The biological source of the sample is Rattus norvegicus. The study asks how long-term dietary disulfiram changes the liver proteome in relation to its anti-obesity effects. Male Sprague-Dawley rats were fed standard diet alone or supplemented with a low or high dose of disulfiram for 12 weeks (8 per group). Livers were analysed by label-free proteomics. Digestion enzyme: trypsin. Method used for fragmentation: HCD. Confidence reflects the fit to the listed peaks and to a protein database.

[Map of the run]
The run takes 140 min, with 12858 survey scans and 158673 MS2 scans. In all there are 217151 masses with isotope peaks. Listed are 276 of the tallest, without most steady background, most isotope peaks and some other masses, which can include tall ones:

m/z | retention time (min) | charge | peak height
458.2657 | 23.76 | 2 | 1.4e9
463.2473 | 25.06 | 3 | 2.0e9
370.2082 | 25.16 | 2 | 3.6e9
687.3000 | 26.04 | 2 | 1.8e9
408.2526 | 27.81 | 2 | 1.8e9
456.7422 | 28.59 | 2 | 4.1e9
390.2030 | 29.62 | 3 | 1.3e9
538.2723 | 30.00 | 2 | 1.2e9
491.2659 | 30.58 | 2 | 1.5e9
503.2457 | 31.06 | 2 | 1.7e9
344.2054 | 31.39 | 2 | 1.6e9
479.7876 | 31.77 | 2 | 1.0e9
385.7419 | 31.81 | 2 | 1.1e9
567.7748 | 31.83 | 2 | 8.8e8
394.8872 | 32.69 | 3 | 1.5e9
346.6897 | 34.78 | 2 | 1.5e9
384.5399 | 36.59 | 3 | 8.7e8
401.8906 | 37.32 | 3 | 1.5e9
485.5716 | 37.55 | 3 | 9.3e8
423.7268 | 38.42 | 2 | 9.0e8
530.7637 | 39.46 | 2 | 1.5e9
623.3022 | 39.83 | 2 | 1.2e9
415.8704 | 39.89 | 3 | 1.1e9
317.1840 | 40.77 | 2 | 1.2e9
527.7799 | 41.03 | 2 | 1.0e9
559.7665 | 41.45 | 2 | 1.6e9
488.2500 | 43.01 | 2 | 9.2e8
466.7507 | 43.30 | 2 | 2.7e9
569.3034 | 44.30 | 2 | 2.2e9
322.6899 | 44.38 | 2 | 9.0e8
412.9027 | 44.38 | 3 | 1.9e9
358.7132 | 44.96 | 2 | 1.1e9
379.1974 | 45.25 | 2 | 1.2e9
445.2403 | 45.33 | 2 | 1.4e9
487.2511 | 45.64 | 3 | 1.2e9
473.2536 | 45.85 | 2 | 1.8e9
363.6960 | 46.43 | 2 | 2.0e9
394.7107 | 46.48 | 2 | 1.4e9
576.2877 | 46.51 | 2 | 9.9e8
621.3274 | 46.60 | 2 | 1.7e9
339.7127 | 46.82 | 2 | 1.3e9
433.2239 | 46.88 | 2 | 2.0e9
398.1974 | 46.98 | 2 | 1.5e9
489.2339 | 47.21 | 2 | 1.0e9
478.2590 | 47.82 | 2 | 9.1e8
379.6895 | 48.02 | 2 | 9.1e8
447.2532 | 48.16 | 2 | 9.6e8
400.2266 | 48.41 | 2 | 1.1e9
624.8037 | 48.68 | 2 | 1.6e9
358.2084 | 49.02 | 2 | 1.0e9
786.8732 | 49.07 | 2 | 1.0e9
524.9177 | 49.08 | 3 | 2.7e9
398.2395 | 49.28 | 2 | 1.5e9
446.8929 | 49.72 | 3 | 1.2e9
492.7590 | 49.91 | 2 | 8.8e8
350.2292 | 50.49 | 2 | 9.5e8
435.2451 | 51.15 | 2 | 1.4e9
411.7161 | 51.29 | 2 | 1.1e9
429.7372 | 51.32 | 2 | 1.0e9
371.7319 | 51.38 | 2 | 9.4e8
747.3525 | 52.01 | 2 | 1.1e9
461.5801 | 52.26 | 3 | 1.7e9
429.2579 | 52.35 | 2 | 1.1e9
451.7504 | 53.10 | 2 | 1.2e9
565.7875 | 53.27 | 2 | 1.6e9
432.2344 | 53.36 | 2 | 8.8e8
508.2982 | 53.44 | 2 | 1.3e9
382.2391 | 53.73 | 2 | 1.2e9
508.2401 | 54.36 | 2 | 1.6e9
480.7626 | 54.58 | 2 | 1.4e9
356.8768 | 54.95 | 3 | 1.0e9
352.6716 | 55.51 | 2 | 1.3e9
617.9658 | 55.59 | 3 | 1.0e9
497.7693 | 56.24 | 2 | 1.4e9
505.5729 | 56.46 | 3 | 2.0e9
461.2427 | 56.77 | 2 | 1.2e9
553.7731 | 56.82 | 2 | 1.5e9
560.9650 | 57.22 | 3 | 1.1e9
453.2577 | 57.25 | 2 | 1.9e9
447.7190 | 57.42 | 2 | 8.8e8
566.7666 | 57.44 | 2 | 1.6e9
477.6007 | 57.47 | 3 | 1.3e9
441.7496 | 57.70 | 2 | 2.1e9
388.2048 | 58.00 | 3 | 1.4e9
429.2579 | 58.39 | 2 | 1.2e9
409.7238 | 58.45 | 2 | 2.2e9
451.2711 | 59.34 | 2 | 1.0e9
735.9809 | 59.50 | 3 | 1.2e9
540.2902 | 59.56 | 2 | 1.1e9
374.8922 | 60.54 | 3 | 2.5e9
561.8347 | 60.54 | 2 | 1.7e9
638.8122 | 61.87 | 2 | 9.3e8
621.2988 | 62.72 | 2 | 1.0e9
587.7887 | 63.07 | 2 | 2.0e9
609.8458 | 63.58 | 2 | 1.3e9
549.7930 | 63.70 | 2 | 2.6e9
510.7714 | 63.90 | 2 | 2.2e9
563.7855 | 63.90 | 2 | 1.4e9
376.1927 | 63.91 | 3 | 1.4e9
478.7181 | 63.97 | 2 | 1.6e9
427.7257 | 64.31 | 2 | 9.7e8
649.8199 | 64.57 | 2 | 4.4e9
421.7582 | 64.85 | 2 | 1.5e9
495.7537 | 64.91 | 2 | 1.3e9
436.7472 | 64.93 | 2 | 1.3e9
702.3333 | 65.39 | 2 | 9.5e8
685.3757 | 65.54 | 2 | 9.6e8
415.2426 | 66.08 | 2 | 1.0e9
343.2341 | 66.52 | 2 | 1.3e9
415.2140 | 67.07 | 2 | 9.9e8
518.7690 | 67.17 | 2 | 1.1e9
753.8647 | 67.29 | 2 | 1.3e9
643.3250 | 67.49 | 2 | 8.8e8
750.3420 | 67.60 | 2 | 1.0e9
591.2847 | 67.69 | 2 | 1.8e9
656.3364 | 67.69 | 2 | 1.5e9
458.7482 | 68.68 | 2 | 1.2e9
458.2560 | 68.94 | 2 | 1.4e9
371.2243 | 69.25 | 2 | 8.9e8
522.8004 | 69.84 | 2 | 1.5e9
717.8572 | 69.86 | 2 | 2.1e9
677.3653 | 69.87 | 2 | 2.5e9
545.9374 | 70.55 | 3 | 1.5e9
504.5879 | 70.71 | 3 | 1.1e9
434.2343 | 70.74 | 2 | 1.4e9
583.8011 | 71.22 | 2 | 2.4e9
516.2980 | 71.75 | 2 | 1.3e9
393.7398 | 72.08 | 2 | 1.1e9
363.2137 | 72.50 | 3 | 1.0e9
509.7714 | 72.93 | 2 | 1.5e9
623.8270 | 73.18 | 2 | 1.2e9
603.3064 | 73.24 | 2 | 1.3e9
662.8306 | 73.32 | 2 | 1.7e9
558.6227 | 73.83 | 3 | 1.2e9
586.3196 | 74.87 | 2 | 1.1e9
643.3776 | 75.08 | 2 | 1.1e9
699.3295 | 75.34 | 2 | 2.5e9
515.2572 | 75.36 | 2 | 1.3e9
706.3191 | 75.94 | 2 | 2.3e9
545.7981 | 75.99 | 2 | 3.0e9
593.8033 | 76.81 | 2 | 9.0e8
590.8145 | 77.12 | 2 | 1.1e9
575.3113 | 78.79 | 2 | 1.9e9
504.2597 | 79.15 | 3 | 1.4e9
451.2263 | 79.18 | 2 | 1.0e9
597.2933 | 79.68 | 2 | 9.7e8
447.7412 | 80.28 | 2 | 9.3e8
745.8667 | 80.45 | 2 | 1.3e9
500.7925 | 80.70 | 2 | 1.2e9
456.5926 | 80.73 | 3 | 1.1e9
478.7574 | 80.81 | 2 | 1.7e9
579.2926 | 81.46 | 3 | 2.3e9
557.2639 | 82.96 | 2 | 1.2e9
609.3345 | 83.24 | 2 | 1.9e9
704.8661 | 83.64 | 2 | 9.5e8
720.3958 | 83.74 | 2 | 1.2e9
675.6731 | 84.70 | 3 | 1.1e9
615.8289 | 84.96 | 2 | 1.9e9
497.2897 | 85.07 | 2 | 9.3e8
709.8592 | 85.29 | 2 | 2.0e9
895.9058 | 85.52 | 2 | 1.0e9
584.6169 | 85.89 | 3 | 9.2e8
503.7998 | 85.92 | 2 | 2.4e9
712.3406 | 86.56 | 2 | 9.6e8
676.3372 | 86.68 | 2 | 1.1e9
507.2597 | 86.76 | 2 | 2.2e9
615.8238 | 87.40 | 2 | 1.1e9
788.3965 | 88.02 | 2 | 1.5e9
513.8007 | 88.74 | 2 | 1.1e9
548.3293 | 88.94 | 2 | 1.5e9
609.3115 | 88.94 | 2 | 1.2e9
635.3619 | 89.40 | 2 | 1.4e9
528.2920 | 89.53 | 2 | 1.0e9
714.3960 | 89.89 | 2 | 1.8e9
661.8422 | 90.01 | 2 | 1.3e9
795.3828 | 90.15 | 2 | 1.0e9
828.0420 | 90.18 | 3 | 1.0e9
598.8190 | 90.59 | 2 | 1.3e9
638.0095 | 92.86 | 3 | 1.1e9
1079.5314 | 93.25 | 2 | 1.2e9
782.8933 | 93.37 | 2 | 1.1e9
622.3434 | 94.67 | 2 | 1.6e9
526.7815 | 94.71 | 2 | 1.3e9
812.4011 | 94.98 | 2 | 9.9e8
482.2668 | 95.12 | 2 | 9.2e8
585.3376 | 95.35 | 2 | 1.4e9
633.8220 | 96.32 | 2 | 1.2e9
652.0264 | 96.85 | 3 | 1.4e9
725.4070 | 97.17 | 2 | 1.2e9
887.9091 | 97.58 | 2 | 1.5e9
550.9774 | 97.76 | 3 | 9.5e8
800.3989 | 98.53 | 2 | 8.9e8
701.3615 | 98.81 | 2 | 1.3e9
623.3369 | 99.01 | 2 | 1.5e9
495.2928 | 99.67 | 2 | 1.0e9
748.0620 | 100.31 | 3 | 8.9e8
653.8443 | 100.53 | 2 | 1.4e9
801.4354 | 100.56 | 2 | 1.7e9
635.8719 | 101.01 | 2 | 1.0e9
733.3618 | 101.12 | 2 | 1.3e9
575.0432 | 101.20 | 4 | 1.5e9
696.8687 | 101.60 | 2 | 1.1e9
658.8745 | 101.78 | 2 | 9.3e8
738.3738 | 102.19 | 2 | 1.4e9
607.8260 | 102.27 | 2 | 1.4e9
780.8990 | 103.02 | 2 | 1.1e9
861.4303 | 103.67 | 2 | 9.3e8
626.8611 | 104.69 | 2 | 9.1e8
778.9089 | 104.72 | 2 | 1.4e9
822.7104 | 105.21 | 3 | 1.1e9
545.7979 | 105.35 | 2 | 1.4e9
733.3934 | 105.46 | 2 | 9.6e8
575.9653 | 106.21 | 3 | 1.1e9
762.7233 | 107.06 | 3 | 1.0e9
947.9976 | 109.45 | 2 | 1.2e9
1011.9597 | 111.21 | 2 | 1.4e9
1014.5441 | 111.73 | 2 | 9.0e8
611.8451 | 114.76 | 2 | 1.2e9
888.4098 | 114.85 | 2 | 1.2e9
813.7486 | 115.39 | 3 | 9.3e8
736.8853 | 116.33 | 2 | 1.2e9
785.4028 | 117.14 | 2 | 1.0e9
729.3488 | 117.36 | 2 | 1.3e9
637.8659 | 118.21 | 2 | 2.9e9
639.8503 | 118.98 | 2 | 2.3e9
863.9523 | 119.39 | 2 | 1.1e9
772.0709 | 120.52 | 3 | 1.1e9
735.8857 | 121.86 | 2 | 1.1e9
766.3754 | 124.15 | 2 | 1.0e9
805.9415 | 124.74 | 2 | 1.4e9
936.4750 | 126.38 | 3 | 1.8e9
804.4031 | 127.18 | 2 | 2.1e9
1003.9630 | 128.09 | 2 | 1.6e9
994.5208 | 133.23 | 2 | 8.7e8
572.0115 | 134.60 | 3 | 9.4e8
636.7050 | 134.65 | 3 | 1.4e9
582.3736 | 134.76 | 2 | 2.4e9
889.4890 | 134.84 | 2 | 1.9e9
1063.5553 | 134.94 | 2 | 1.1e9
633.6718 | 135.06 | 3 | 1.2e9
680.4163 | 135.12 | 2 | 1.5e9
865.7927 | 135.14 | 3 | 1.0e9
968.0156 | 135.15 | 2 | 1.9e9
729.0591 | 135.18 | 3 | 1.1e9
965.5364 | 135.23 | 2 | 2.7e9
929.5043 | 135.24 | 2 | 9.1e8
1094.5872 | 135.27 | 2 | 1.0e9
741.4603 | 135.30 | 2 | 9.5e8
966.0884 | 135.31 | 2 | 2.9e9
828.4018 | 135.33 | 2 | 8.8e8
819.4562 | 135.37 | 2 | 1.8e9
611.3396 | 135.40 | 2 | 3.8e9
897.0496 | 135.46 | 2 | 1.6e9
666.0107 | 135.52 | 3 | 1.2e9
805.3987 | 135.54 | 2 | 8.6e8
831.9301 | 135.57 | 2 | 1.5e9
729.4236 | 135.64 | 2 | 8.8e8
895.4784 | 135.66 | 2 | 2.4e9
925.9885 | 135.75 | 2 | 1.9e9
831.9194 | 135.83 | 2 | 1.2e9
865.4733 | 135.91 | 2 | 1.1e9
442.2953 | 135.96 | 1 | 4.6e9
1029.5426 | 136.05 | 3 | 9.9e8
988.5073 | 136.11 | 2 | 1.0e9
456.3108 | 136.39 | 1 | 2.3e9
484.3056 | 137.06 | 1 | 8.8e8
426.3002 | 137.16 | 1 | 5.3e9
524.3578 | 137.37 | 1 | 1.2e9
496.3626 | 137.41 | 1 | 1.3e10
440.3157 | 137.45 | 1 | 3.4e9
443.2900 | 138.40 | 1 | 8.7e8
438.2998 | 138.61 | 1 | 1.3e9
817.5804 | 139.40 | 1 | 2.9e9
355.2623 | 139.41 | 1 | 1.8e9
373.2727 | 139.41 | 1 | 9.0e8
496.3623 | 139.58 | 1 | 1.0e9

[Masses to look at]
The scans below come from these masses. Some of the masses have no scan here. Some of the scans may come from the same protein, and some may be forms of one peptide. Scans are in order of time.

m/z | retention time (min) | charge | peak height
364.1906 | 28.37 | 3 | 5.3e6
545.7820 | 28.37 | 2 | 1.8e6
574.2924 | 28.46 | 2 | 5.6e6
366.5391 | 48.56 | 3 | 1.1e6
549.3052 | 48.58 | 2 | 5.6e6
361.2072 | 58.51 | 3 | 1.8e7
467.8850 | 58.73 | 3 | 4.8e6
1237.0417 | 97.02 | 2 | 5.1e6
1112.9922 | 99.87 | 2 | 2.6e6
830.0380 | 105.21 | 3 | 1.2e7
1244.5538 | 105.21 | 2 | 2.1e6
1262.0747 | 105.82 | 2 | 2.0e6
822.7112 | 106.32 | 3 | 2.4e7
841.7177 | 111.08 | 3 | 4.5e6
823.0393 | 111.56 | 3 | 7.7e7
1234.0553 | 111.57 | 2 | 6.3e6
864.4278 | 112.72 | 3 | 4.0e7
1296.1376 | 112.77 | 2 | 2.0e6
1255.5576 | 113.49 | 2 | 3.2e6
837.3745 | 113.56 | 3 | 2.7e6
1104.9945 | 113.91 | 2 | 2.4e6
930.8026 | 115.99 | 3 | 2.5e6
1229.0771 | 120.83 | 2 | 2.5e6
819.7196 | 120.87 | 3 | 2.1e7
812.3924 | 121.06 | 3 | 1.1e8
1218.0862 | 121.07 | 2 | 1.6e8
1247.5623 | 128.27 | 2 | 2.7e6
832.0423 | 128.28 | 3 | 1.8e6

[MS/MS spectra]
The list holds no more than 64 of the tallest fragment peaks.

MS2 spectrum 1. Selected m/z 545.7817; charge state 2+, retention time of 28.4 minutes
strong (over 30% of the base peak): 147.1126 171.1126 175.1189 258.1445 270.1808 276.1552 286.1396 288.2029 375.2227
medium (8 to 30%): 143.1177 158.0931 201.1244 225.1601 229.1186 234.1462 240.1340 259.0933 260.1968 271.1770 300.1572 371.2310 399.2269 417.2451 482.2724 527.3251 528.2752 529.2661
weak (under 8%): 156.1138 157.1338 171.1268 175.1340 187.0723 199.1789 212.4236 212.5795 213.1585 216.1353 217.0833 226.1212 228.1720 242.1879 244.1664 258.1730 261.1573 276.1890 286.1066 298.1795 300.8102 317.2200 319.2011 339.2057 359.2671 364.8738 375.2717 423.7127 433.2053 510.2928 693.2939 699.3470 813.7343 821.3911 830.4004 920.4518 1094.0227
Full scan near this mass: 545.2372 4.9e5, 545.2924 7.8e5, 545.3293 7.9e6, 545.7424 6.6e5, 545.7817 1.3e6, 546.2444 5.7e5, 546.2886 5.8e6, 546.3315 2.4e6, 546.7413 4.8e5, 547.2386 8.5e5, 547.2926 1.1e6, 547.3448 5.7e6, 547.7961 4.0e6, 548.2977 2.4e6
Peptide: AVVKMEGDNK (probable, 95%)
Peak identities:
ion	m/z
a2	143.12
y1	147.11
b2	171.11
a3	242.19
y2	261.16
b3	270.18
y4	433.21
y6	693.29
y7	821.39
b8	830.40
y8	920.45

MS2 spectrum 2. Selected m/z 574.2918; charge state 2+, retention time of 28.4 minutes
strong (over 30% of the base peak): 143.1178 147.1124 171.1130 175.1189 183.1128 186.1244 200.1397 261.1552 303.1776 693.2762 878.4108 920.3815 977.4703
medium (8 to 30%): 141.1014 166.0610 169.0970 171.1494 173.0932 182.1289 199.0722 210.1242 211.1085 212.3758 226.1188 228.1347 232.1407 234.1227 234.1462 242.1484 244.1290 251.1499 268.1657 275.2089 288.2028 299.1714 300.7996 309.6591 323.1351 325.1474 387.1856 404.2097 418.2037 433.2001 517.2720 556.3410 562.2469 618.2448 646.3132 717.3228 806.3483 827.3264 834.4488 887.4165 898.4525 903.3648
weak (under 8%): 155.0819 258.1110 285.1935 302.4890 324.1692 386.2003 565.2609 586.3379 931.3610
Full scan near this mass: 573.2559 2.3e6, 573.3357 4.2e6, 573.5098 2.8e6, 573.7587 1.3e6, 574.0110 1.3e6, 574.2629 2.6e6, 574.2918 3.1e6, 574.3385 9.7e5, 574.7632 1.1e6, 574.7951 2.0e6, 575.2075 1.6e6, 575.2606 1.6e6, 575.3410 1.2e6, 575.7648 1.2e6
Against scan 1, this peptide measures about 57.02 Da heavier. Recurring here: that scan's b2, y1, y2 and y4. Moved by the same mass: scan 1's b8 to 887.42, y7 to 878.41, y8 to 977.47.
Peptide: AVVK[Carbamidomethyl]MEGDNK (likely, 75%)
Peak identities:
ion	m/z
a2	143.12
y1	147.11
b2	171.11
y2-NH3	244.13
y2	261.16
y4	433.20
y5	562.25
b5	586.34
y6	693.28
y7	878.41
b8	887.42
y8	977.47

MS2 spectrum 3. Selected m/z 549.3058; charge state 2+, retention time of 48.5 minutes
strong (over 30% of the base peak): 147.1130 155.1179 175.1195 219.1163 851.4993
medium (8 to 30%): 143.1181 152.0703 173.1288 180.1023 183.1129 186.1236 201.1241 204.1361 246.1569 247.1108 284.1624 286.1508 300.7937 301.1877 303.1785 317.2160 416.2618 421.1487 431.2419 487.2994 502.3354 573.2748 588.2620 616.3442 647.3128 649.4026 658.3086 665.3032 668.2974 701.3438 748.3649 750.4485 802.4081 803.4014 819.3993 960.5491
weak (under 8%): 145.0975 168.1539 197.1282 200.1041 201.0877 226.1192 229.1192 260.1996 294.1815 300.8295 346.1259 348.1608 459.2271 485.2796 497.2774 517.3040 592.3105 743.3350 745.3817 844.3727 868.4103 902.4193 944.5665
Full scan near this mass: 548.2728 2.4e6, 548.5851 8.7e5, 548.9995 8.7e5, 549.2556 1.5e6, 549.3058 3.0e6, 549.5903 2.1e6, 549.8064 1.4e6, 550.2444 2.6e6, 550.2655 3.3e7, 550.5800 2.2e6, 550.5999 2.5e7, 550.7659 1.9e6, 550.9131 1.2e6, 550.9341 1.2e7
Peptide: M[Oxidation]VTTFK[Carbamidomethyl]GIK (probable, 90%)
Peak identities:
ion	m/z
y1	147.11
b2-CH4SO	183.11
a2	219.12
b2	247.11
y2	260.20
b3-CH4SO	284.16
y3	317.22
b3	348.16
y4	502.34
precursor-CH4SO^2	517.30
y5	649.40
y6	750.45
y7	851.50

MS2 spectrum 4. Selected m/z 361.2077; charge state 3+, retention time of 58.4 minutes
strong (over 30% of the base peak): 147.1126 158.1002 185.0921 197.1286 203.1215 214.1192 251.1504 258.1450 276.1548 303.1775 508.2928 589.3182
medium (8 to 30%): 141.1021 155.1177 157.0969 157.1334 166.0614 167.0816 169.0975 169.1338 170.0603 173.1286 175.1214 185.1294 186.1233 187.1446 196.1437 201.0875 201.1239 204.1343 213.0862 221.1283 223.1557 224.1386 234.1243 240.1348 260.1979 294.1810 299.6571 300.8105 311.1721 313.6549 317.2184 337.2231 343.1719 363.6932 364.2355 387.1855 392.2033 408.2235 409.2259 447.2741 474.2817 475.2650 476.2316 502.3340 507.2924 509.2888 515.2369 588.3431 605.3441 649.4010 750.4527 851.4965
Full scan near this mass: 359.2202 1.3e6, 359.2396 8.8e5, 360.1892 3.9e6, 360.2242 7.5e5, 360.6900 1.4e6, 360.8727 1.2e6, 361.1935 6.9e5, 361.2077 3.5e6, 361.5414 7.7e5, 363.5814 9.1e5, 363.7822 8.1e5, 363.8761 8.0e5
Compared with scan 3, the neutral mass is about 16.00 Da lighter. Shared peaks include that scan's y1, y2, y3, y4, y5, y6 and y7.
Peptide: MVTTFK[Carbamidomethyl]GIK (probable, 85%)
Peak identities:
ion	m/z
y1	147.11
a2	203.12
y2	260.20
y3	317.22
y4	502.33
y5	649.40
y6	750.45
y7	851.50

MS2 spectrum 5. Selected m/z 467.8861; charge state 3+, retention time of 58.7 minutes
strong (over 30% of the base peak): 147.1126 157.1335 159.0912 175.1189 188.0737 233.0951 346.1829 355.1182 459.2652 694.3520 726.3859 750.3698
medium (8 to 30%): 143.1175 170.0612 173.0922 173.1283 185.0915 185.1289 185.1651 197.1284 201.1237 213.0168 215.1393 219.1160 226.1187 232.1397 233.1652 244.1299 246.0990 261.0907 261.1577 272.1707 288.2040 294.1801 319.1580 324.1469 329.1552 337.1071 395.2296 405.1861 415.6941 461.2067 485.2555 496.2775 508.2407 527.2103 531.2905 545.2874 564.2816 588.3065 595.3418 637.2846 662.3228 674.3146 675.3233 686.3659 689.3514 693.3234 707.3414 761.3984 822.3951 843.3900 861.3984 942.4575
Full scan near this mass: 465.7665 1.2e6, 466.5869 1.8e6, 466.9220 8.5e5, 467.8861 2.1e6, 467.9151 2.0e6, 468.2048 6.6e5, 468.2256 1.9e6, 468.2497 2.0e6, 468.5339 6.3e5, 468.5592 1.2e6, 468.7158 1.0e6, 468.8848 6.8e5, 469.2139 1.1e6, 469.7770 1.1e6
Peptide: MEGDN[Deamidated]KMVTTFK (probable, 90%)
Peak identities:
ion	m/z
y1	147.11
a2	233.10
b2	261.09
y2	294.18
y3	395.23
y8^2	485.26
y4	496.28
y5	595.34
y6	726.39

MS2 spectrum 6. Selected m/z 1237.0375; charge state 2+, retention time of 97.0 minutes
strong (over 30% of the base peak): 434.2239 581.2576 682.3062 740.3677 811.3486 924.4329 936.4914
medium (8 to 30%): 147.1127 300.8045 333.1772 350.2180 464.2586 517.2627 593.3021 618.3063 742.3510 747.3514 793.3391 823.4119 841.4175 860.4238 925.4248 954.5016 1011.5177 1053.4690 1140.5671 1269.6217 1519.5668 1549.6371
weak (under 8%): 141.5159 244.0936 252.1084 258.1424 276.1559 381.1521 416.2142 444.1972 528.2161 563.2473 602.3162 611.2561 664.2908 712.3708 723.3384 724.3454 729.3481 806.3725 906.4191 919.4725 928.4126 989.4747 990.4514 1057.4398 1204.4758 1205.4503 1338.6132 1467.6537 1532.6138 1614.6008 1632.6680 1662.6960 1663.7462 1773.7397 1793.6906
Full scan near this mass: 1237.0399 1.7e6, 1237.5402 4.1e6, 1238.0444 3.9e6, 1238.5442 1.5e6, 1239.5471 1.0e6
Peptide: VIHNEFTLGEEC[Trioxidation]ELETM[Oxidation]TGEK (probable, 90%)
Peak identities:
ion	m/z
y1	147.11
int NE	244.09
int HN	252.11
y2-H2O	258.14
y2	276.16
y3	333.18
b3	350.22
int HNE	381.15
y4-H2O	416.21
y4	434.22
b4	464.26
y5-CH4SO	517.26
int HNEF	528.22
y5-H2O	563.25
y5	581.26
b5	593.30
y6-CH4SO	618.31
y6-H2O	664.29
y6	682.31
b6-NH3	723.34
b6	740.37
y7-CH4SO	747.35
y7-H2O	793.34
y7	811.35
b7-H2O	823.41
b7	841.42
y8-H2O	906.42
y8	924.43
b8-H2O	936.49
b8	954.50
y9-CH4SO	989.47
b9	1011.52
y9	1053.47
b10	1140.57
y10	1204.48
b11	1269.62
y13	1519.57
b13-NH3	1532.61
b13	1549.64
y14	1632.67
b15-H2O	1773.74

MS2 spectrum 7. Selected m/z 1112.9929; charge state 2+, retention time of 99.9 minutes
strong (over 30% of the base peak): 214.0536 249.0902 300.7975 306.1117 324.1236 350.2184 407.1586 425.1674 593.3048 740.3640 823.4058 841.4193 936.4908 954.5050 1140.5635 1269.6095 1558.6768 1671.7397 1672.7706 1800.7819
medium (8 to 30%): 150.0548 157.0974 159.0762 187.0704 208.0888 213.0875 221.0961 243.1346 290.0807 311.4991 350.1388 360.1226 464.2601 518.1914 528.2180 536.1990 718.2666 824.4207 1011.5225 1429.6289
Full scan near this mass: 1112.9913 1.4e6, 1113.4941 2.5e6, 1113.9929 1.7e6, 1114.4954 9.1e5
Compared with scan 6, this peptide measures about 248.09 Da lighter. The peaks in common include scan 6's b4, b5, b6, b7, b8, b9, b10 and b11.
Peptide: VIHNEFTLGEEC[Carbamidomethyl]ELETM[Oxidation]TG (confident, 99%)
Peak identities:
ion	m/z
y2-H2O	159.08
int GE	187.07
int TM[Oxidation]-CO	221.10
int EL	243.13
int TM[Oxidation]	249.09
int EC[Carbamidomethyl]	290.08
y3-H2O	306.11
y3	324.12
int TM[Oxidation]T	350.14
b3	350.22
y4-H2O	407.16
y4	425.17
b4	464.26
int HNEF	528.22
y5-H2O	536.20
b5	593.30
b6	740.36
b7-H2O	823.41
b7	841.42
b8-H2O	936.49
b8	954.51
b9	1011.52
b10	1140.56
b11	1269.61
b12	1429.63
b13	1558.68
b14	1671.74
b15	1800.78

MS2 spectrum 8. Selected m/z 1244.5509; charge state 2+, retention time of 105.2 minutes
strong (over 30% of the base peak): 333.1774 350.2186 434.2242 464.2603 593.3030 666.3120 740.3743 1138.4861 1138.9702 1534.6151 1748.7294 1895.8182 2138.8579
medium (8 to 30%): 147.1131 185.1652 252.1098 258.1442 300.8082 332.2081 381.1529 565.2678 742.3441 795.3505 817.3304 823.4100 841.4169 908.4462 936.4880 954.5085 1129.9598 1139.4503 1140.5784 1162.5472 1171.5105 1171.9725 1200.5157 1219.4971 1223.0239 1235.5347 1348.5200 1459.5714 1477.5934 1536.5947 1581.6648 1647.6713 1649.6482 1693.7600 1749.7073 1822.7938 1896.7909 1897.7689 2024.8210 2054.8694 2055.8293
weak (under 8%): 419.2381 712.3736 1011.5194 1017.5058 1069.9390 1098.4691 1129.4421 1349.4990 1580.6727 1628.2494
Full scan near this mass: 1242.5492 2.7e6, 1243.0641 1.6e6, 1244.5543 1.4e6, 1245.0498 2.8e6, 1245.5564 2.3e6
Relative to scan 6, this peptide measures about 15.03 Da heavier. Shared peaks include that scan's b6, b7, b8, b9, b10, y1, y3 and y4. Moved by the same mass: scan 6's y10 to 1219.50, y13 to 1534.62, y14 to 1647.67.
Peptide: VIHNEFTLGEEC[Carbamidomethyl]ELETMTGEK with a sodium ion in place of a proton (+21.982 Da); the site is not settled (probable, 90%)
Peak identities:
ion	m/z
y1	147.11
a2	185.17
int HN	252.11
y2-H2O	258.14
b3-H2O	332.21
y3	333.18
b3	350.22
int HNE	381.15
y4	434.22
b4	464.26
y5	565.27
b5	593.30
y6	666.31
a6	712.37
b6	740.37
y7	795.35
b7-H2O	823.41
b7	841.42
y8	908.45
b8-H2O	936.49
b8	954.51
b9	1011.52
y18^2	1069.94
b19-NH3^2	1098.47
y19-NH3^2	1129.96
y19^2	1138.49
b10	1140.58
b20^2	1171.51
y10	1219.50
precursor-H2O^2	1235.53
y11	1348.52
y12-H2O	1459.57
y12	1477.59
y13	1534.62
b13	1580.67
b13 isotope	1581.66
y14	1647.67
b14	1693.76
y15	1748.73
b15	1822.79
y16	1895.82
y17	2024.82
b17	2054.87
y18	2138.86

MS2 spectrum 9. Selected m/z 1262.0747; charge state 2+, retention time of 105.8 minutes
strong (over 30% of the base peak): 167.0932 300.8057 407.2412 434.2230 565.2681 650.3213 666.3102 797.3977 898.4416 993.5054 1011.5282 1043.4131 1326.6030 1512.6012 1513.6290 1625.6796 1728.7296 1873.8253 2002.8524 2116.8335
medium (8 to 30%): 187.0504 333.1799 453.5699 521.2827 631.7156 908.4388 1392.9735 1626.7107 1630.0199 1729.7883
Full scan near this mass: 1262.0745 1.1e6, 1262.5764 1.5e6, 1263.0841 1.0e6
Relative to scan 8, the neutral mass is about 35.05 Da heavier. Recurring here: scan 8's y3, y4, y5, y6 and y8.
Peptide: [Carbamidomethyl]-VIHNEFTLGEEC[Carbamidomethyl]ELETMTGEK (possible, 60%) or VIH[Carbamidomethyl]NEFTLGEEC[Carbamidomethyl]ELETMTGEK (unlikely, 10%)
The doubt is over which residue is modified.
Peak identities (best match):
ion	m/z
y3	333.18
b3	407.24
y4	434.22
b4	521.28
y5	565.27
b5	650.32
y6	666.31
b6	797.40
b7	898.44
y8	908.44
b8-H2O	993.51
b8	1011.53
y13	1512.60
y14	1625.68
y16	1873.83
y17	2002.85

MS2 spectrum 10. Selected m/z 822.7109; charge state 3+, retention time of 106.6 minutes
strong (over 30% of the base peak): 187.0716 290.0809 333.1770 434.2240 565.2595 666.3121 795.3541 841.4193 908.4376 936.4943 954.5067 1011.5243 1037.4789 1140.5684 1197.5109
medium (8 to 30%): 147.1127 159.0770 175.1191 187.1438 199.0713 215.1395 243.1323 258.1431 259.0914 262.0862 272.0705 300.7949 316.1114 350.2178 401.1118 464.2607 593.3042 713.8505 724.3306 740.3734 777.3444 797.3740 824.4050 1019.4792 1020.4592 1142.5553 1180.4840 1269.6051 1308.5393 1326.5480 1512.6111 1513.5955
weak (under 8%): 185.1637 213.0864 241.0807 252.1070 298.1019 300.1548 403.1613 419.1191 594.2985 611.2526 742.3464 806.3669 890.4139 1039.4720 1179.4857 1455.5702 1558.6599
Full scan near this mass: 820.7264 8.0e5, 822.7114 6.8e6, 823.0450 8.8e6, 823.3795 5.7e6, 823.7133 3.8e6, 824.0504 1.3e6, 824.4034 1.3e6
Against scan 8, the neutral mass is about 21.98 Da lighter. Recurring here: scan 8's b10, y1, y3, y4, y5, y6, y7 and y8. Moved by the same mass: scan 8's y10 to 1197.51, y11 to 1326.55, y13 to 1512.61.
Peptide: VIHNEFTLGEEC[Carbamidomethyl]ELETMTGEK (confident, 99%)
Peak identities:
ion	m/z
y1	147.11
int TG	159.08
a2	185.16
int GE	187.07
int TL-CO	187.14
int TL	215.14
int EE-H2O	241.08
int EL	243.13
int HN	252.11
y2-H2O	258.14
int EE	259.09
int EC[Carbamidomethyl]-CO	262.09
int EC[Carbamidomethyl]-H2O	272.07
int EC[Carbamidomethyl]	290.08
int GEE-H2O	298.10
int LGE	300.15
int GEE	316.11
y3	333.18
b3	350.22
int EEC[Carbamidomethyl]-H2O	401.11
int C[Carbamidomethyl]EL	403.16
int EEC[Carbamidomethyl]	419.12
y4	434.22
b4	464.26
y5	565.26
b5	593.30
y6	666.31
b6	740.37
y7-H2O	777.34
y7	795.35
b7	841.42
y8	908.44
b8-H2O	936.49
b8	954.51
b9	1011.52
y9-H2O	1019.48
y9-NH3	1020.46
y9	1037.48
b10	1140.57
y10-NH3	1180.48
y10	1197.51
b11	1269.61
y11-H2O	1308.54
y11	1326.55
y13	1512.61

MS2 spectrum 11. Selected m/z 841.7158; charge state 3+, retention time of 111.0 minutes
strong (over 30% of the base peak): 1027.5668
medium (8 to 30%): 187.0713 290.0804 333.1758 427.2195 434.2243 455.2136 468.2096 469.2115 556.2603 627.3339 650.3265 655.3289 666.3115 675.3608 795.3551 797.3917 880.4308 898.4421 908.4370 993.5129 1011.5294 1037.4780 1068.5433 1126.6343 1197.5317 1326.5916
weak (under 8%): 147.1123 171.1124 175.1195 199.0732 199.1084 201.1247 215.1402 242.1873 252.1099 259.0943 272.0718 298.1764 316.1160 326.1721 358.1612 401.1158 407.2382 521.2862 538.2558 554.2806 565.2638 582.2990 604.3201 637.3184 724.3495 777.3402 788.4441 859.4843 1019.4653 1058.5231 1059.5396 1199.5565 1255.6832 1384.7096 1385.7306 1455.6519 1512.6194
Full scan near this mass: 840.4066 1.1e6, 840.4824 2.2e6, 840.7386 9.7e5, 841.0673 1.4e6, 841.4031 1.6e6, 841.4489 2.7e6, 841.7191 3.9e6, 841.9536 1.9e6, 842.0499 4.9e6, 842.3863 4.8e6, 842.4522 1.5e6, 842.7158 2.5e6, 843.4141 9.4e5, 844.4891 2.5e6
Peptide: VIH[Carbamidomethyl]NEFTLGEEC[Carbamidomethyl]ELETMTGEK (possible, 40%) or [Carbamidomethyl]-VIHNEFTLGEEC[Carbamidomethyl]ELETMTGEK (unlikely, 35%)
The doubt is over which residue is modified.
Peak identities (best match):
ion	m/z
y1	147.11
int GEE	316.12
y3	333.18
b3	407.24
y4	434.22
b4	521.29
y5	565.26
b5	650.33
y6	666.31
y7-H2O	777.34
y7	795.36
b6	797.39
b7-H2O	880.43
b7	898.44
y8	908.44
b8-H2O	993.51
b8	1011.53
y9-H2O	1019.47
y9	1037.48
b9	1068.54
y13	1512.62

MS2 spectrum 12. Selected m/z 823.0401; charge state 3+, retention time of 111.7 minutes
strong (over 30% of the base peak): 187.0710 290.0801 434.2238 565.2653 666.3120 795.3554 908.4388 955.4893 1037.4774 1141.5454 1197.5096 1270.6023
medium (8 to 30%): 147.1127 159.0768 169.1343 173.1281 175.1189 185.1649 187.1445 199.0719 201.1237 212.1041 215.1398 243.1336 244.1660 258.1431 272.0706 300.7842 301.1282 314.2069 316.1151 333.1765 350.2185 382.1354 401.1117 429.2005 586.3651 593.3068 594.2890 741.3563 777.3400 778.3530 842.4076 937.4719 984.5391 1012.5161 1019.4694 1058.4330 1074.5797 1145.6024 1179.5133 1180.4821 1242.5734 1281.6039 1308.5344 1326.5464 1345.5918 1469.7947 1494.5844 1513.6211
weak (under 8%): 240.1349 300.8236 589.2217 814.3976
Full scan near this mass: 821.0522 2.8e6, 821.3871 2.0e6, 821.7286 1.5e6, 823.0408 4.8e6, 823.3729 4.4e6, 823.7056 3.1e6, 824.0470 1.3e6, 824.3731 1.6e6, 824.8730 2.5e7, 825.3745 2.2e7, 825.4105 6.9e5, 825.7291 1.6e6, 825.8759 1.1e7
Against scan 10, this peptide measures about 0.99 Da heavier. Recurring here: that scan's y4, y5, y6, y7, y8, y9, y10 and y11. Moved by the same mass: that scan's b5 to 594.29, b6 to 741.36, b7 to 842.41, b8 to 955.49, b9 to 1012.52.
Peptide: VIHN[Deamidated]EFTLGEEC[Carbamidomethyl]ELETMTGEK (probable, 95%)
Peak identities:
ion	m/z
y1	147.11
int TG	159.08
a2	185.16
int GE	187.07
int TL-CO	187.14
int TL	215.14
int EL	243.13
y2-H2O	258.14
int EC[Carbamidomethyl]-H2O	272.07
int EC[Carbamidomethyl]	290.08
int GEE	316.12
y3	333.18
b3	350.22
int HN[Deamidated]E	382.14
int LGEE	429.20
y4	434.22
y5	565.27
b5	594.29
y6	666.31
b6	741.36
y7-H2O	777.34
y7	795.36
b7	842.41
y8	908.44
b8-H2O	937.47
b8	955.49
b9	1012.52
y9-H2O	1019.47
y9	1037.48
b10	1141.55
y10-NH3	1180.48
y10	1197.51
b11	1270.60
y11-H2O	1308.53
y11	1326.55

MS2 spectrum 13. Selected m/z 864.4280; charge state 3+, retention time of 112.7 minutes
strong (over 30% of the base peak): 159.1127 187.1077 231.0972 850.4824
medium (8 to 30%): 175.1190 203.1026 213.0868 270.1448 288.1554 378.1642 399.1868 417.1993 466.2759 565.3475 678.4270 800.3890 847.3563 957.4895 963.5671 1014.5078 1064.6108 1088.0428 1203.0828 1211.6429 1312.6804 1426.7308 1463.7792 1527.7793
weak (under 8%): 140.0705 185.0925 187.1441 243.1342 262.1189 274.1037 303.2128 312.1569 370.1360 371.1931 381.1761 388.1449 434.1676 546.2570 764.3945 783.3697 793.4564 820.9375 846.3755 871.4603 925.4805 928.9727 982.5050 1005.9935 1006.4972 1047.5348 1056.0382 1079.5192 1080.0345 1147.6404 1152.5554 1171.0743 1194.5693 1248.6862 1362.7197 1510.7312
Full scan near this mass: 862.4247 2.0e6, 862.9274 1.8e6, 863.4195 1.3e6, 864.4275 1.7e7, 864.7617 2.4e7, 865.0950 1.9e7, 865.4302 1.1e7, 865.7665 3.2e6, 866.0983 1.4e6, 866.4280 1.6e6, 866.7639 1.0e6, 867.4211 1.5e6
Peptide: SVTEFNGDTITNTM[Oxidation]TLGDIVYKR (confident, 99%)
Peak identities:
ion	m/z
a2	159.11
y1	175.12
b2	187.11
int TE-CO	203.10
int TE-H2O	213.09
int TE	231.10
int FN	262.12
b3-H2O	270.14
int GDT	274.10
b3	288.16
y2	303.21
int TEF	378.16
int NGDT	388.14
b4-H2O	399.19
b4	417.20
int FNGD	434.17
y3	466.28
b5-H2O	546.26
y4	565.35
y5	678.43
y13^2	764.39
y6	793.46
y14^2	820.94
y7	850.48
y15^2	871.46
y17-CH4SO^2	925.48
y16^2	928.97
y17^2	957.49
y8	963.57
y18-CH4SO^2	982.51
y18-NH3^2	1005.99
y18-NH3^2 isotope	1006.50
y18^2	1014.51
y19-CH4SO^2	1056.04
y9	1064.61
y19-NH3^2	1079.52
y19^2	1088.04
y10-CH4SO	1147.64
y20^2	1152.56
y21-NH3^2	1194.57
y21^2	1203.08
y10	1211.64
y11-CH4SO	1248.69
y11	1312.68
y12	1426.73
y13-CH4SO	1463.78
y13	1527.78

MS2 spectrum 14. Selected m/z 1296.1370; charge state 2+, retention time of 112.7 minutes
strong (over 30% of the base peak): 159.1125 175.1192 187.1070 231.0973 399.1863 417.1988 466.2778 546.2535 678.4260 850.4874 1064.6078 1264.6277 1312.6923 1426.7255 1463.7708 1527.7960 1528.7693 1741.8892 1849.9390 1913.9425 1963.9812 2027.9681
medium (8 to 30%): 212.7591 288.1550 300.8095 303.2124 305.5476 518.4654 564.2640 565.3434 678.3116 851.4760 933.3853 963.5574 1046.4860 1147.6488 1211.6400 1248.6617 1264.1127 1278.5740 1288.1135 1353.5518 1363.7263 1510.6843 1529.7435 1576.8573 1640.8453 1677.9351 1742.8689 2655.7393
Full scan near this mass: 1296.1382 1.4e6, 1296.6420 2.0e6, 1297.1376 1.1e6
Same neutral mass as scan 13, at another charge and at about the same time. Shared peaks include that scan's y5, y7, y8, y9, y10, y11, y12 and y13.
Peptide: SVTEFNGDTITNTM[Oxidation]TLGDIVYKR (confident, 99%)
Peak identities:
ion	m/z
a2	159.11
y1	175.12
b2	187.11
int TE	231.10
b3	288.16
y2	303.21
b4-H2O	399.19
b4	417.20
y3	466.28
b5-H2O	546.25
b5	564.26
y4	565.34
b6	678.31
y5	678.43
y7	850.49
b9-H2O	933.39
y8	963.56
b10-H2O	1046.49
y9	1064.61
y10-CH4SO	1147.65
y10	1211.64
y11	1312.69
y12	1426.73
y13-CH4SO	1463.77
y13	1527.80
y14-CH4SO	1576.86
y14	1640.85
y15	1741.89
y17	1913.94
y18	2027.97

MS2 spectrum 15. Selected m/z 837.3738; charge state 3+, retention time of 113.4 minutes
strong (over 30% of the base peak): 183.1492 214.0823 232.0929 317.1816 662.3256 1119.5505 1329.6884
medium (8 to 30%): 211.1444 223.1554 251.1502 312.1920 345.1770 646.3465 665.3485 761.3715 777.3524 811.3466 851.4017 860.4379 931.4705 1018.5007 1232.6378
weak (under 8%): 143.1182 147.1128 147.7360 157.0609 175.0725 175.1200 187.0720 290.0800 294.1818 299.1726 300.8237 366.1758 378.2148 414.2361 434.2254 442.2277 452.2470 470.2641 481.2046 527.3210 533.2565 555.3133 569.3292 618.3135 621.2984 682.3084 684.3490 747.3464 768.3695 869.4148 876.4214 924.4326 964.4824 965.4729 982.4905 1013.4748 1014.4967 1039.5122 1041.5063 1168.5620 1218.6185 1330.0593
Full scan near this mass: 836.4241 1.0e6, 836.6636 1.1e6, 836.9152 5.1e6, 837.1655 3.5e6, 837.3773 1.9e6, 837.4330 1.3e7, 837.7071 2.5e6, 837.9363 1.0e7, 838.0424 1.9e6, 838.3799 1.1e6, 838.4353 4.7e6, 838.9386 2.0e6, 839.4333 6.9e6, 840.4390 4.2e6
Peptide: [Formyl]-VIHNEFTLGEEC[Carbamidomethyl]ELETM[Oxidation]TGEK (unlikely, 30%)
Peak identities:
ion	m/z
y1	147.11
b3	378.21
y4	434.23
y6-CH4SO	618.31
b5	621.30
y6	682.31
y7-CH4SO	747.35
b6	768.37
y7	811.35
b7-H2O	851.40
y8-CH4SO	860.44
b7	869.41
y8	924.43
b8-H2O	964.48
b8-NH3	965.47
b8	982.49
b9	1039.51
b10	1168.56

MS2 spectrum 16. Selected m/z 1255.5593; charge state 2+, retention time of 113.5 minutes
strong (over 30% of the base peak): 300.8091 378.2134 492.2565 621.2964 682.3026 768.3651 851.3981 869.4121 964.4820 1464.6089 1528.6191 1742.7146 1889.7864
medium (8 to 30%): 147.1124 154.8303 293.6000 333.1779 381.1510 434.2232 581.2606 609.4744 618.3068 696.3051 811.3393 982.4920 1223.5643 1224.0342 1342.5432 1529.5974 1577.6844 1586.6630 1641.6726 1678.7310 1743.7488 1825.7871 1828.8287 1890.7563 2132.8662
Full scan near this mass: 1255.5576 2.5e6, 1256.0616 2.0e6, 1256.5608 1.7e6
Compared with scan 6, this peptide measures about 37.04 Da heavier. The peaks in common include scan 6's y1, y3, y4, y5, y6 and y7. Shifted by that mass: that scan's b13 to 1586.66.
Peptide: [Formyl]-VIHNEFTLGEEC[Carbamidomethyl]ELETM[Oxidation]TGEK (probable, 90%)
Peak identities:
ion	m/z
y1	147.11
y3	333.18
b3	378.21
int HNE	381.15
y4	434.22
b4	492.26
y5	581.26
y6-CH4SO	618.31
b5	621.30
y6	682.30
b6	768.37
y7	811.34
b7-H2O	851.40
b7	869.41
b8-H2O	964.48
b8	982.49
y11	1342.54
y13-CH4SO	1464.61
y13	1528.62
y14-CH4SO	1577.68
b13	1586.66
y14	1641.67
y15-CH4SO	1678.73
y15	1742.71
b15	1828.83
y16	1889.79
y18	2132.87

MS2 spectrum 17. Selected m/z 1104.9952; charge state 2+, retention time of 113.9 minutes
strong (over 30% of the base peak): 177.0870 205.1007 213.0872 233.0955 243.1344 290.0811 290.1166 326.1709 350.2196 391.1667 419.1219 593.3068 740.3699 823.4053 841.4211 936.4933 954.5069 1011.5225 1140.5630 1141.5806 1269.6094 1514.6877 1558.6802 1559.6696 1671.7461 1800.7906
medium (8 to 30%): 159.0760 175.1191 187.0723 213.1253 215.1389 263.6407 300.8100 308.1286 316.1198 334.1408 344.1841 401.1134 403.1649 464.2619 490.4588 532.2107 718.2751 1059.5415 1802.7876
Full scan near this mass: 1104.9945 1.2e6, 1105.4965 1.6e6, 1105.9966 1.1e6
Compared with scan 7, this peptide measures about 16.00 Da lighter. Shared peaks include scan 7's b7, b8, b9, b10, b11, b13, b14 and b15. Moved by the same mass: scan 7's y3 to 308.13.
Peptide: VIHNEFTLGEEC[Carbamidomethyl]ELETMTG (confident, 99%)
Peak identities:
ion	m/z
y2-H2O	159.08
y2	177.09
int GE	187.07
int TM-CO	205.10
int TL	215.14
int TM	233.10
int EL	243.13
int EC[Carbamidomethyl]	290.08
y3-H2O	290.12
y3	308.13
int LET-H2O	326.17
int TMT	334.14
int LET	344.18
b3	350.22
y4-H2O	391.17
int EEC[Carbamidomethyl]-H2O	401.11
int C[Carbamidomethyl]EL	403.16
int EEC[Carbamidomethyl]	419.12
b4	464.26
int EC[Carbamidomethyl]EL	532.21
b5	593.31
b6	740.37
b7-H2O	823.41
b7	841.42
b8-H2O	936.49
b8	954.51
b9	1011.52
b10	1140.56
b11	1269.61
b13	1558.68
b14	1671.75
b15	1800.79

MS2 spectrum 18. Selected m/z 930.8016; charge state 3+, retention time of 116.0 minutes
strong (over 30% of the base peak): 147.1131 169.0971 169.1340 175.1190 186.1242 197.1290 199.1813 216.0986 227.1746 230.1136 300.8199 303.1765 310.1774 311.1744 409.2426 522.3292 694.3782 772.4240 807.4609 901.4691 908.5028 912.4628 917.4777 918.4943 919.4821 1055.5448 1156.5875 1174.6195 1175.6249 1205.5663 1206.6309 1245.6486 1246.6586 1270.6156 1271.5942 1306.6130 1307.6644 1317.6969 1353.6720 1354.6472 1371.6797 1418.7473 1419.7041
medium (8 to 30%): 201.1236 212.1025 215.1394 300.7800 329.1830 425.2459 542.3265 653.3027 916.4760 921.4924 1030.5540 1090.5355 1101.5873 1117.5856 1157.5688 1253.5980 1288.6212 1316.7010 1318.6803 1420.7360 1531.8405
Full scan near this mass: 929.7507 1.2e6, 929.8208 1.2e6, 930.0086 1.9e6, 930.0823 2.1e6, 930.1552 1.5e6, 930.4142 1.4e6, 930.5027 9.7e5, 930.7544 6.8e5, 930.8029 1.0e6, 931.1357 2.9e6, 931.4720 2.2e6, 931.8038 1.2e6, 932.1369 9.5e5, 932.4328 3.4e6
Peptide: GIK[Carbamidomethyl]SVTEFNGDTITNTM[Oxidation]TLGDIVYK (likely, 65%)
Peak identities:
ion	m/z
y1	147.11
int TI-H2O	197.13
int VT	201.12
int TI	215.14
int TN	216.10
y2	310.18
int ITN	329.18
y3	409.24
b4-H2O	425.25
y4	522.33
b5	542.33
y6	694.38
b7	772.42
y7	807.46
b8-H2O	901.47
y8	908.50
b8	919.48
y9	1055.54
b10	1090.54
y10	1156.59
b11	1205.57
y11-CH4SO	1206.63
y11-NH3	1253.60
y11	1270.62
b12-H2O	1288.62
b12	1306.61
y12-H2O	1353.67
y12-NH3	1354.65
y12	1371.68
b13	1419.70

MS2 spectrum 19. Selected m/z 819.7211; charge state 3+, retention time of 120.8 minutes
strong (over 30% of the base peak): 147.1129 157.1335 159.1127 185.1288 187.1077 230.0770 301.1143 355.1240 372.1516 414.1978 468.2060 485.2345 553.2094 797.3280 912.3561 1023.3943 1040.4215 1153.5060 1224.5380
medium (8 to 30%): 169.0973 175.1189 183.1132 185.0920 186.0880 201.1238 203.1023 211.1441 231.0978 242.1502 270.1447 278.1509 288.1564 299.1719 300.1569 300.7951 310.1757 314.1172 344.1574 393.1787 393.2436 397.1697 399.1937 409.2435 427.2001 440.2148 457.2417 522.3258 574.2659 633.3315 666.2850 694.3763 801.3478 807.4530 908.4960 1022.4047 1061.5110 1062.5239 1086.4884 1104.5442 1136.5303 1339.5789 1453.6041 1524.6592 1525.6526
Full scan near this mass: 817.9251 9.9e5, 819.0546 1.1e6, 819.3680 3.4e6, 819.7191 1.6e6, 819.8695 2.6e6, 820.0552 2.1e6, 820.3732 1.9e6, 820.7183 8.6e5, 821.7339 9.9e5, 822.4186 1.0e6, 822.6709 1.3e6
Peptide: SVTEFNGDTITNTM[Oxidation]TLGDIVYK with a sodium ion in place of a proton (+21.982 Da); the site is not settled (possible, 40%)
Peak identities:
ion	m/z
y1	147.11
a2	159.11
b2-H2O	169.10
b2	187.11
b3-H2O	270.14
b3	288.16
y2	310.18
b4-H2O	399.19
y3	409.24
y4	522.33
y6	694.38
y7	807.45
y8	908.50
b10	1086.49

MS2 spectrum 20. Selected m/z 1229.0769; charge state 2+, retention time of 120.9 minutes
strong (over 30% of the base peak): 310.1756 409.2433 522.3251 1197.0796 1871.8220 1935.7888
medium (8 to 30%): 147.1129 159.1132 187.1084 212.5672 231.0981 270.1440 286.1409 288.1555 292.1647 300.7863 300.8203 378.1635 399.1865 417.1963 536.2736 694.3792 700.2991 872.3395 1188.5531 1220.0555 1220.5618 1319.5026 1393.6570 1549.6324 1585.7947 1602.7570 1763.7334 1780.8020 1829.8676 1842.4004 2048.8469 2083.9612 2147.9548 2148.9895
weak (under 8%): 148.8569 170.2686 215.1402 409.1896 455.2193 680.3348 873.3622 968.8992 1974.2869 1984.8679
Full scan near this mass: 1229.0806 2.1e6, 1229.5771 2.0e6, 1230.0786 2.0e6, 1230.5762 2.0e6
Peptide: SVTEFNGDTITNTM[Oxidation]TLGDIVYK with a sodium ion in place of a proton (+21.982 Da); the site is not settled (possible, 40%)
Peak identities:
ion	m/z
y1	147.11
a2	159.11
b2	187.11
int TI	215.14
int TE	231.10
b3-H2O	270.14
int LGD	286.14
b3	288.16
y2-H2O	292.16
y2	310.18
int TEF	378.16
b4-H2O	399.19
y3	409.24
b4	417.20
y4	522.33
y6	694.38
b8	872.34
precursor-CH4SO^2	1197.08
precursor-H2O^2	1220.06
precursor-NH3^2	1220.56
b14	1549.63
y14	1585.79
b18-CH4SO	1871.82
b18	1935.79
b20-CH4SO	2083.96
b20	2147.95

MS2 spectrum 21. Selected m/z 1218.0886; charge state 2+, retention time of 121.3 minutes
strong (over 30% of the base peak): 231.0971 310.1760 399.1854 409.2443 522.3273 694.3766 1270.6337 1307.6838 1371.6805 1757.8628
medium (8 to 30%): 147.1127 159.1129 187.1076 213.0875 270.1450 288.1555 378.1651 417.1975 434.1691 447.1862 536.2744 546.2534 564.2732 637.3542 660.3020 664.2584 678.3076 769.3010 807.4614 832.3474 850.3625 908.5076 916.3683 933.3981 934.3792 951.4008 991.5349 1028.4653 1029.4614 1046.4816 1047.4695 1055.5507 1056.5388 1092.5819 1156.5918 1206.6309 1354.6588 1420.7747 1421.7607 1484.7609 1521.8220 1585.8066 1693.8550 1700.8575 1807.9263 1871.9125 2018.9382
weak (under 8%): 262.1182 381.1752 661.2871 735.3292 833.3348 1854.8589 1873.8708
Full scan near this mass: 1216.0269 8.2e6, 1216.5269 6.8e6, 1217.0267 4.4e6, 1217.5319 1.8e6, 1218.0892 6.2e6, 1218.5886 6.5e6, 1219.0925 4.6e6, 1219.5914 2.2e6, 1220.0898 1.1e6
Against scan 14, the neutral mass is about 156.10 Da lighter. Recurring here: that scan's b2, b3, b4 and b6. Moved by the same mass: scan 14's y2 to 147.11 (y1 here), y3 to 310.18 (y2 here), y4 to 409.24 (y3 here), y5 to 522.33 (y4 here), y7 to 694.38 (y6 here).
Peptide: SVTEFNGDTITNTM[Oxidation]TLGDIVYK (confident, 99%)
Peak identities:
ion	m/z
y1	147.11
a2	159.11
b2	187.11
int TE-H2O	213.09
int TE	231.10
int FN	262.12
b3-H2O	270.15
b3	288.16
y2	310.18
int TEF	378.17
b4-H2O	399.19
y3	409.24
b4	417.20
int FNGD	434.17
y4	522.33
b5-H2O	546.25
y5	637.35
b6-H2O	660.30
b6-NH3	661.29
b6	678.31
y6	694.38
b7	735.33
y7	807.46
b8-H2O	832.35
b8-NH3	833.33
b8	850.36
y8	908.51
b9-H2O	933.40
b9-NH3	934.38
b9	951.40
b10-H2O	1046.48
b10-NH3	1047.47
y9	1055.55
y10	1156.59
y11-CH4SO	1206.63
y11	1270.63
y12-CH4SO	1307.68
y12-NH3	1354.66
y12	1371.68
y13-CH4SO	1420.77
y13	1484.76
y14-CH4SO	1521.82
y14	1585.81
y16-CH4SO	1693.86
y16	1757.86
y17	1871.91

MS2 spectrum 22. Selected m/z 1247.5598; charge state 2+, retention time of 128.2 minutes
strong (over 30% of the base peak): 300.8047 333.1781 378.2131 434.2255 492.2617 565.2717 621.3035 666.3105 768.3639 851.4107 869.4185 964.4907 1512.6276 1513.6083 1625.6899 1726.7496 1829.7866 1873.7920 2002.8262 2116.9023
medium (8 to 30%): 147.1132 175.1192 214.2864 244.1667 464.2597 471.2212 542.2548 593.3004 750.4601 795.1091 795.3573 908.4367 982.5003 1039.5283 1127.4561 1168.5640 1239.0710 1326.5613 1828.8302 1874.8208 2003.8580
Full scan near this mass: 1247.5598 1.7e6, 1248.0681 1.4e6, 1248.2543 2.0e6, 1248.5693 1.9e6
Relative to scan 16, this peptide measures about 16.00 Da lighter. Recurring here: scan 16's b5, b6, b7, b8, b15, y1, y3 and y4. Moved by the same mass: scan 16's y5 to 565.27, y6 to 666.31, y7 to 795.36, y11 to 1326.56, y13 to 1512.63.
Peptide: [Formyl]-VIHNEFTLGEEC[Carbamidomethyl]ELETMTGEK (probable, 90%)
Peak identities:
ion	m/z
y1	147.11
y3	333.18
b3	378.21
y4	434.23
a4	464.26
b4	492.26
y5	565.27
b5	621.30
y6	666.31
b6	768.36
y7	795.36
b7-H2O	851.41
b7	869.42
y8	908.44
b8-H2O	964.49
b8	982.50
b9	1039.53
b10	1168.56
y11	1326.56
y13	1512.63
y14	1625.69
y15	1726.75
b15	1828.83
y16	1873.79
y17	2002.83
y18	2116.90

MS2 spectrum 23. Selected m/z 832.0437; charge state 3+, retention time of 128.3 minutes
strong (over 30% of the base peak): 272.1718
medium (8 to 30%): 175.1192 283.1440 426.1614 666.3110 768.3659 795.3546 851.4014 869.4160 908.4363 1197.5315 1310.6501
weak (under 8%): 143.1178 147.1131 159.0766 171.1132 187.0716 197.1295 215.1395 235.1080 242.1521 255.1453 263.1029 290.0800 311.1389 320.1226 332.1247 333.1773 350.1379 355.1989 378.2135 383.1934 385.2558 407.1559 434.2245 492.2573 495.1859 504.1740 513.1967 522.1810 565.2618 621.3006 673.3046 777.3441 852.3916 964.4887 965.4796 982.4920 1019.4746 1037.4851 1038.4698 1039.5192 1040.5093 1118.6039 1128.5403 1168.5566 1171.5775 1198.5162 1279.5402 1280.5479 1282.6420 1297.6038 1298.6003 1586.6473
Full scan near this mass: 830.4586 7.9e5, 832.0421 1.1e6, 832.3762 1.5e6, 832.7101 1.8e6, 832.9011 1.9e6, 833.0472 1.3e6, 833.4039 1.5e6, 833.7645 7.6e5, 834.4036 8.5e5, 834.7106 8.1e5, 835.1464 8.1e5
The same neutral mass as scan 22, at another charge and at about the same time. The peaks in common include scan 22's b10, y1, y3, y4, y5, y6, y7 and y8.
Peptide: [Formyl]-VIHNEFTLGEEC[Carbamidomethyl]ELETMTGEK (probable, 85%)
Peak identities:
ion	m/z
y1	147.11
y3	333.18
b3	378.21
y4	434.22
b4	492.26
y5	565.26
b5	621.30
y6	666.31
b6	768.37
y7-H2O	777.34
y7	795.35
b7-H2O	851.40
b7-NH3	852.39
b7	869.42
y8	908.44
b8-H2O	964.49
b8-NH3	965.48
b8	982.49
y9-H2O	1019.47
y9	1037.49
b9	1039.52
b10	1168.56
b11	1297.60
b11 isotope	1298.60

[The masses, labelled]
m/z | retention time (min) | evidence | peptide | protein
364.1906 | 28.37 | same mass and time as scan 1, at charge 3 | AVVKMEGDNK | Fabp1
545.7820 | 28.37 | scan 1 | AVVKMEGDNK | Fabp1
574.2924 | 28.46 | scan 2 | AVVK[Carbamidomethyl]MEGDNK (uncertain) | Fabp1, if the peptide is right
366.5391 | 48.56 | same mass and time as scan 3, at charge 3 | M[Oxidation]VTTFK[Carbamidomethyl]GIK | Fabp1
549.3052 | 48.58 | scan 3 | M[Oxidation]VTTFK[Carbamidomethyl]GIK | Fabp1
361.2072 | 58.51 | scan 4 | MVTTFK[Carbamidomethyl]GIK | Fabp1
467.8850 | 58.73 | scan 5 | MEGDN[Deamidated]KMVTTFK | Fabp1
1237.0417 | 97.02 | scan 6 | VIHNEFTLGEEC[Trioxidation]ELETM[Oxidation]TGEK | Fabp1
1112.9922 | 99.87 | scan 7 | VIHNEFTLGEEC[Carbamidomethyl]ELETM[Oxidation]TG | Fabp1
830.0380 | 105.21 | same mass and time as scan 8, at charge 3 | VIHNEFTLGEEC[Carbamidomethyl]ELETMTGEK, carrying a sodium ion in place of a proton (+21.982 Da) at an undetermined site | Fabp1
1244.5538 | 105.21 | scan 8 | VIHNEFTLGEEC[Carbamidomethyl]ELETMTGEK with a sodium ion in place of a proton (+21.982 Da); the site is not settled | Fabp1
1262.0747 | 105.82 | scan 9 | [Carbamidomethyl]-VIHNEFTLGEEC[Carbamidomethyl]ELETMTGEK (uncertain) | Fabp1, if the peptide is right
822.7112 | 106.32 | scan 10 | VIHNEFTLGEEC[Carbamidomethyl]ELETMTGEK | Fabp1
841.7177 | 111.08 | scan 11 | VIH[Carbamidomethyl]NEFTLGEEC[Carbamidomethyl]ELETMTGEK (only a guess) | Fabp1, if the peptide is right
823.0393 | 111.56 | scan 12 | VIHN[Deamidated]EFTLGEEC[Carbamidomethyl]ELETMTGEK | Fabp1
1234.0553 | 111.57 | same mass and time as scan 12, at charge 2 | VIHN[Deamidated]EFTLGEEC[Carbamidomethyl]ELETMTGEK | Fabp1
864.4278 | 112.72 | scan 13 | SVTEFNGDTITNTM[Oxidation]TLGDIVYKR | Fabp1
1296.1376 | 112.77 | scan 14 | SVTEFNGDTITNTM[Oxidation]TLGDIVYKR | Fabp1
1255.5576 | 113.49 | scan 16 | [Formyl]-VIHNEFTLGEEC[Carbamidomethyl]ELETM[Oxidation]TGEK | Fabp1
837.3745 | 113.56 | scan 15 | [Formyl]-VIHNEFTLGEEC[Carbamidomethyl]ELETM[Oxidation]TGEK (only a guess) | Fabp1, if the peptide is right
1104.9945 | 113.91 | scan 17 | VIHNEFTLGEEC[Carbamidomethyl]ELETMTG | Fabp1
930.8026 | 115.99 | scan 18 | GIK[Carbamidomethyl]SVTEFNGDTITNTM[Oxidation]TLGDIVYK (uncertain) | Fabp1, if the peptide is right
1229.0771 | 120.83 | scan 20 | SVTEFNGDTITNTM[Oxidation]TLGDIVYK + a sodium ion in place of a proton (+21.982 Da) (site open) (only a guess) | Fabp1, if the peptide is right
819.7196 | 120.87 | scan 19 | SVTEFNGDTITNTM[Oxidation]TLGDIVYK with a sodium ion in place of a proton (+21.982 Da) (unlocalised) (only a guess) | Fabp1, if the peptide is right
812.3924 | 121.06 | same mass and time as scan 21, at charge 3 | SVTEFNGDTITNTM[Oxidation]TLGDIVYK | Fabp1
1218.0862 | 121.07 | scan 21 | SVTEFNGDTITNTM[Oxidation]TLGDIVYK | Fabp1
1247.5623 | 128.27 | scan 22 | [Formyl]-VIHNEFTLGEEC[Carbamidomethyl]ELETMTGEK | Fabp1
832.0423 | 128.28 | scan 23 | [Formyl]-VIHNEFTLGEEC[Carbamidomethyl]ELETMTGEK | Fabp1

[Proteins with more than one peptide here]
- Scans 1, 3, 4, 5, 6, 7, 8, 10, 12, 13, 14, 16, 17, 21, 22 and 23: 7 peptides of Fatty acid-binding protein, liver (Fabp1, P02692). These scans cover residues 58-78 and 81-122 of its 127 residues. Scans 2, 9, 11, 15, 18, 19 and 20 may belong here too.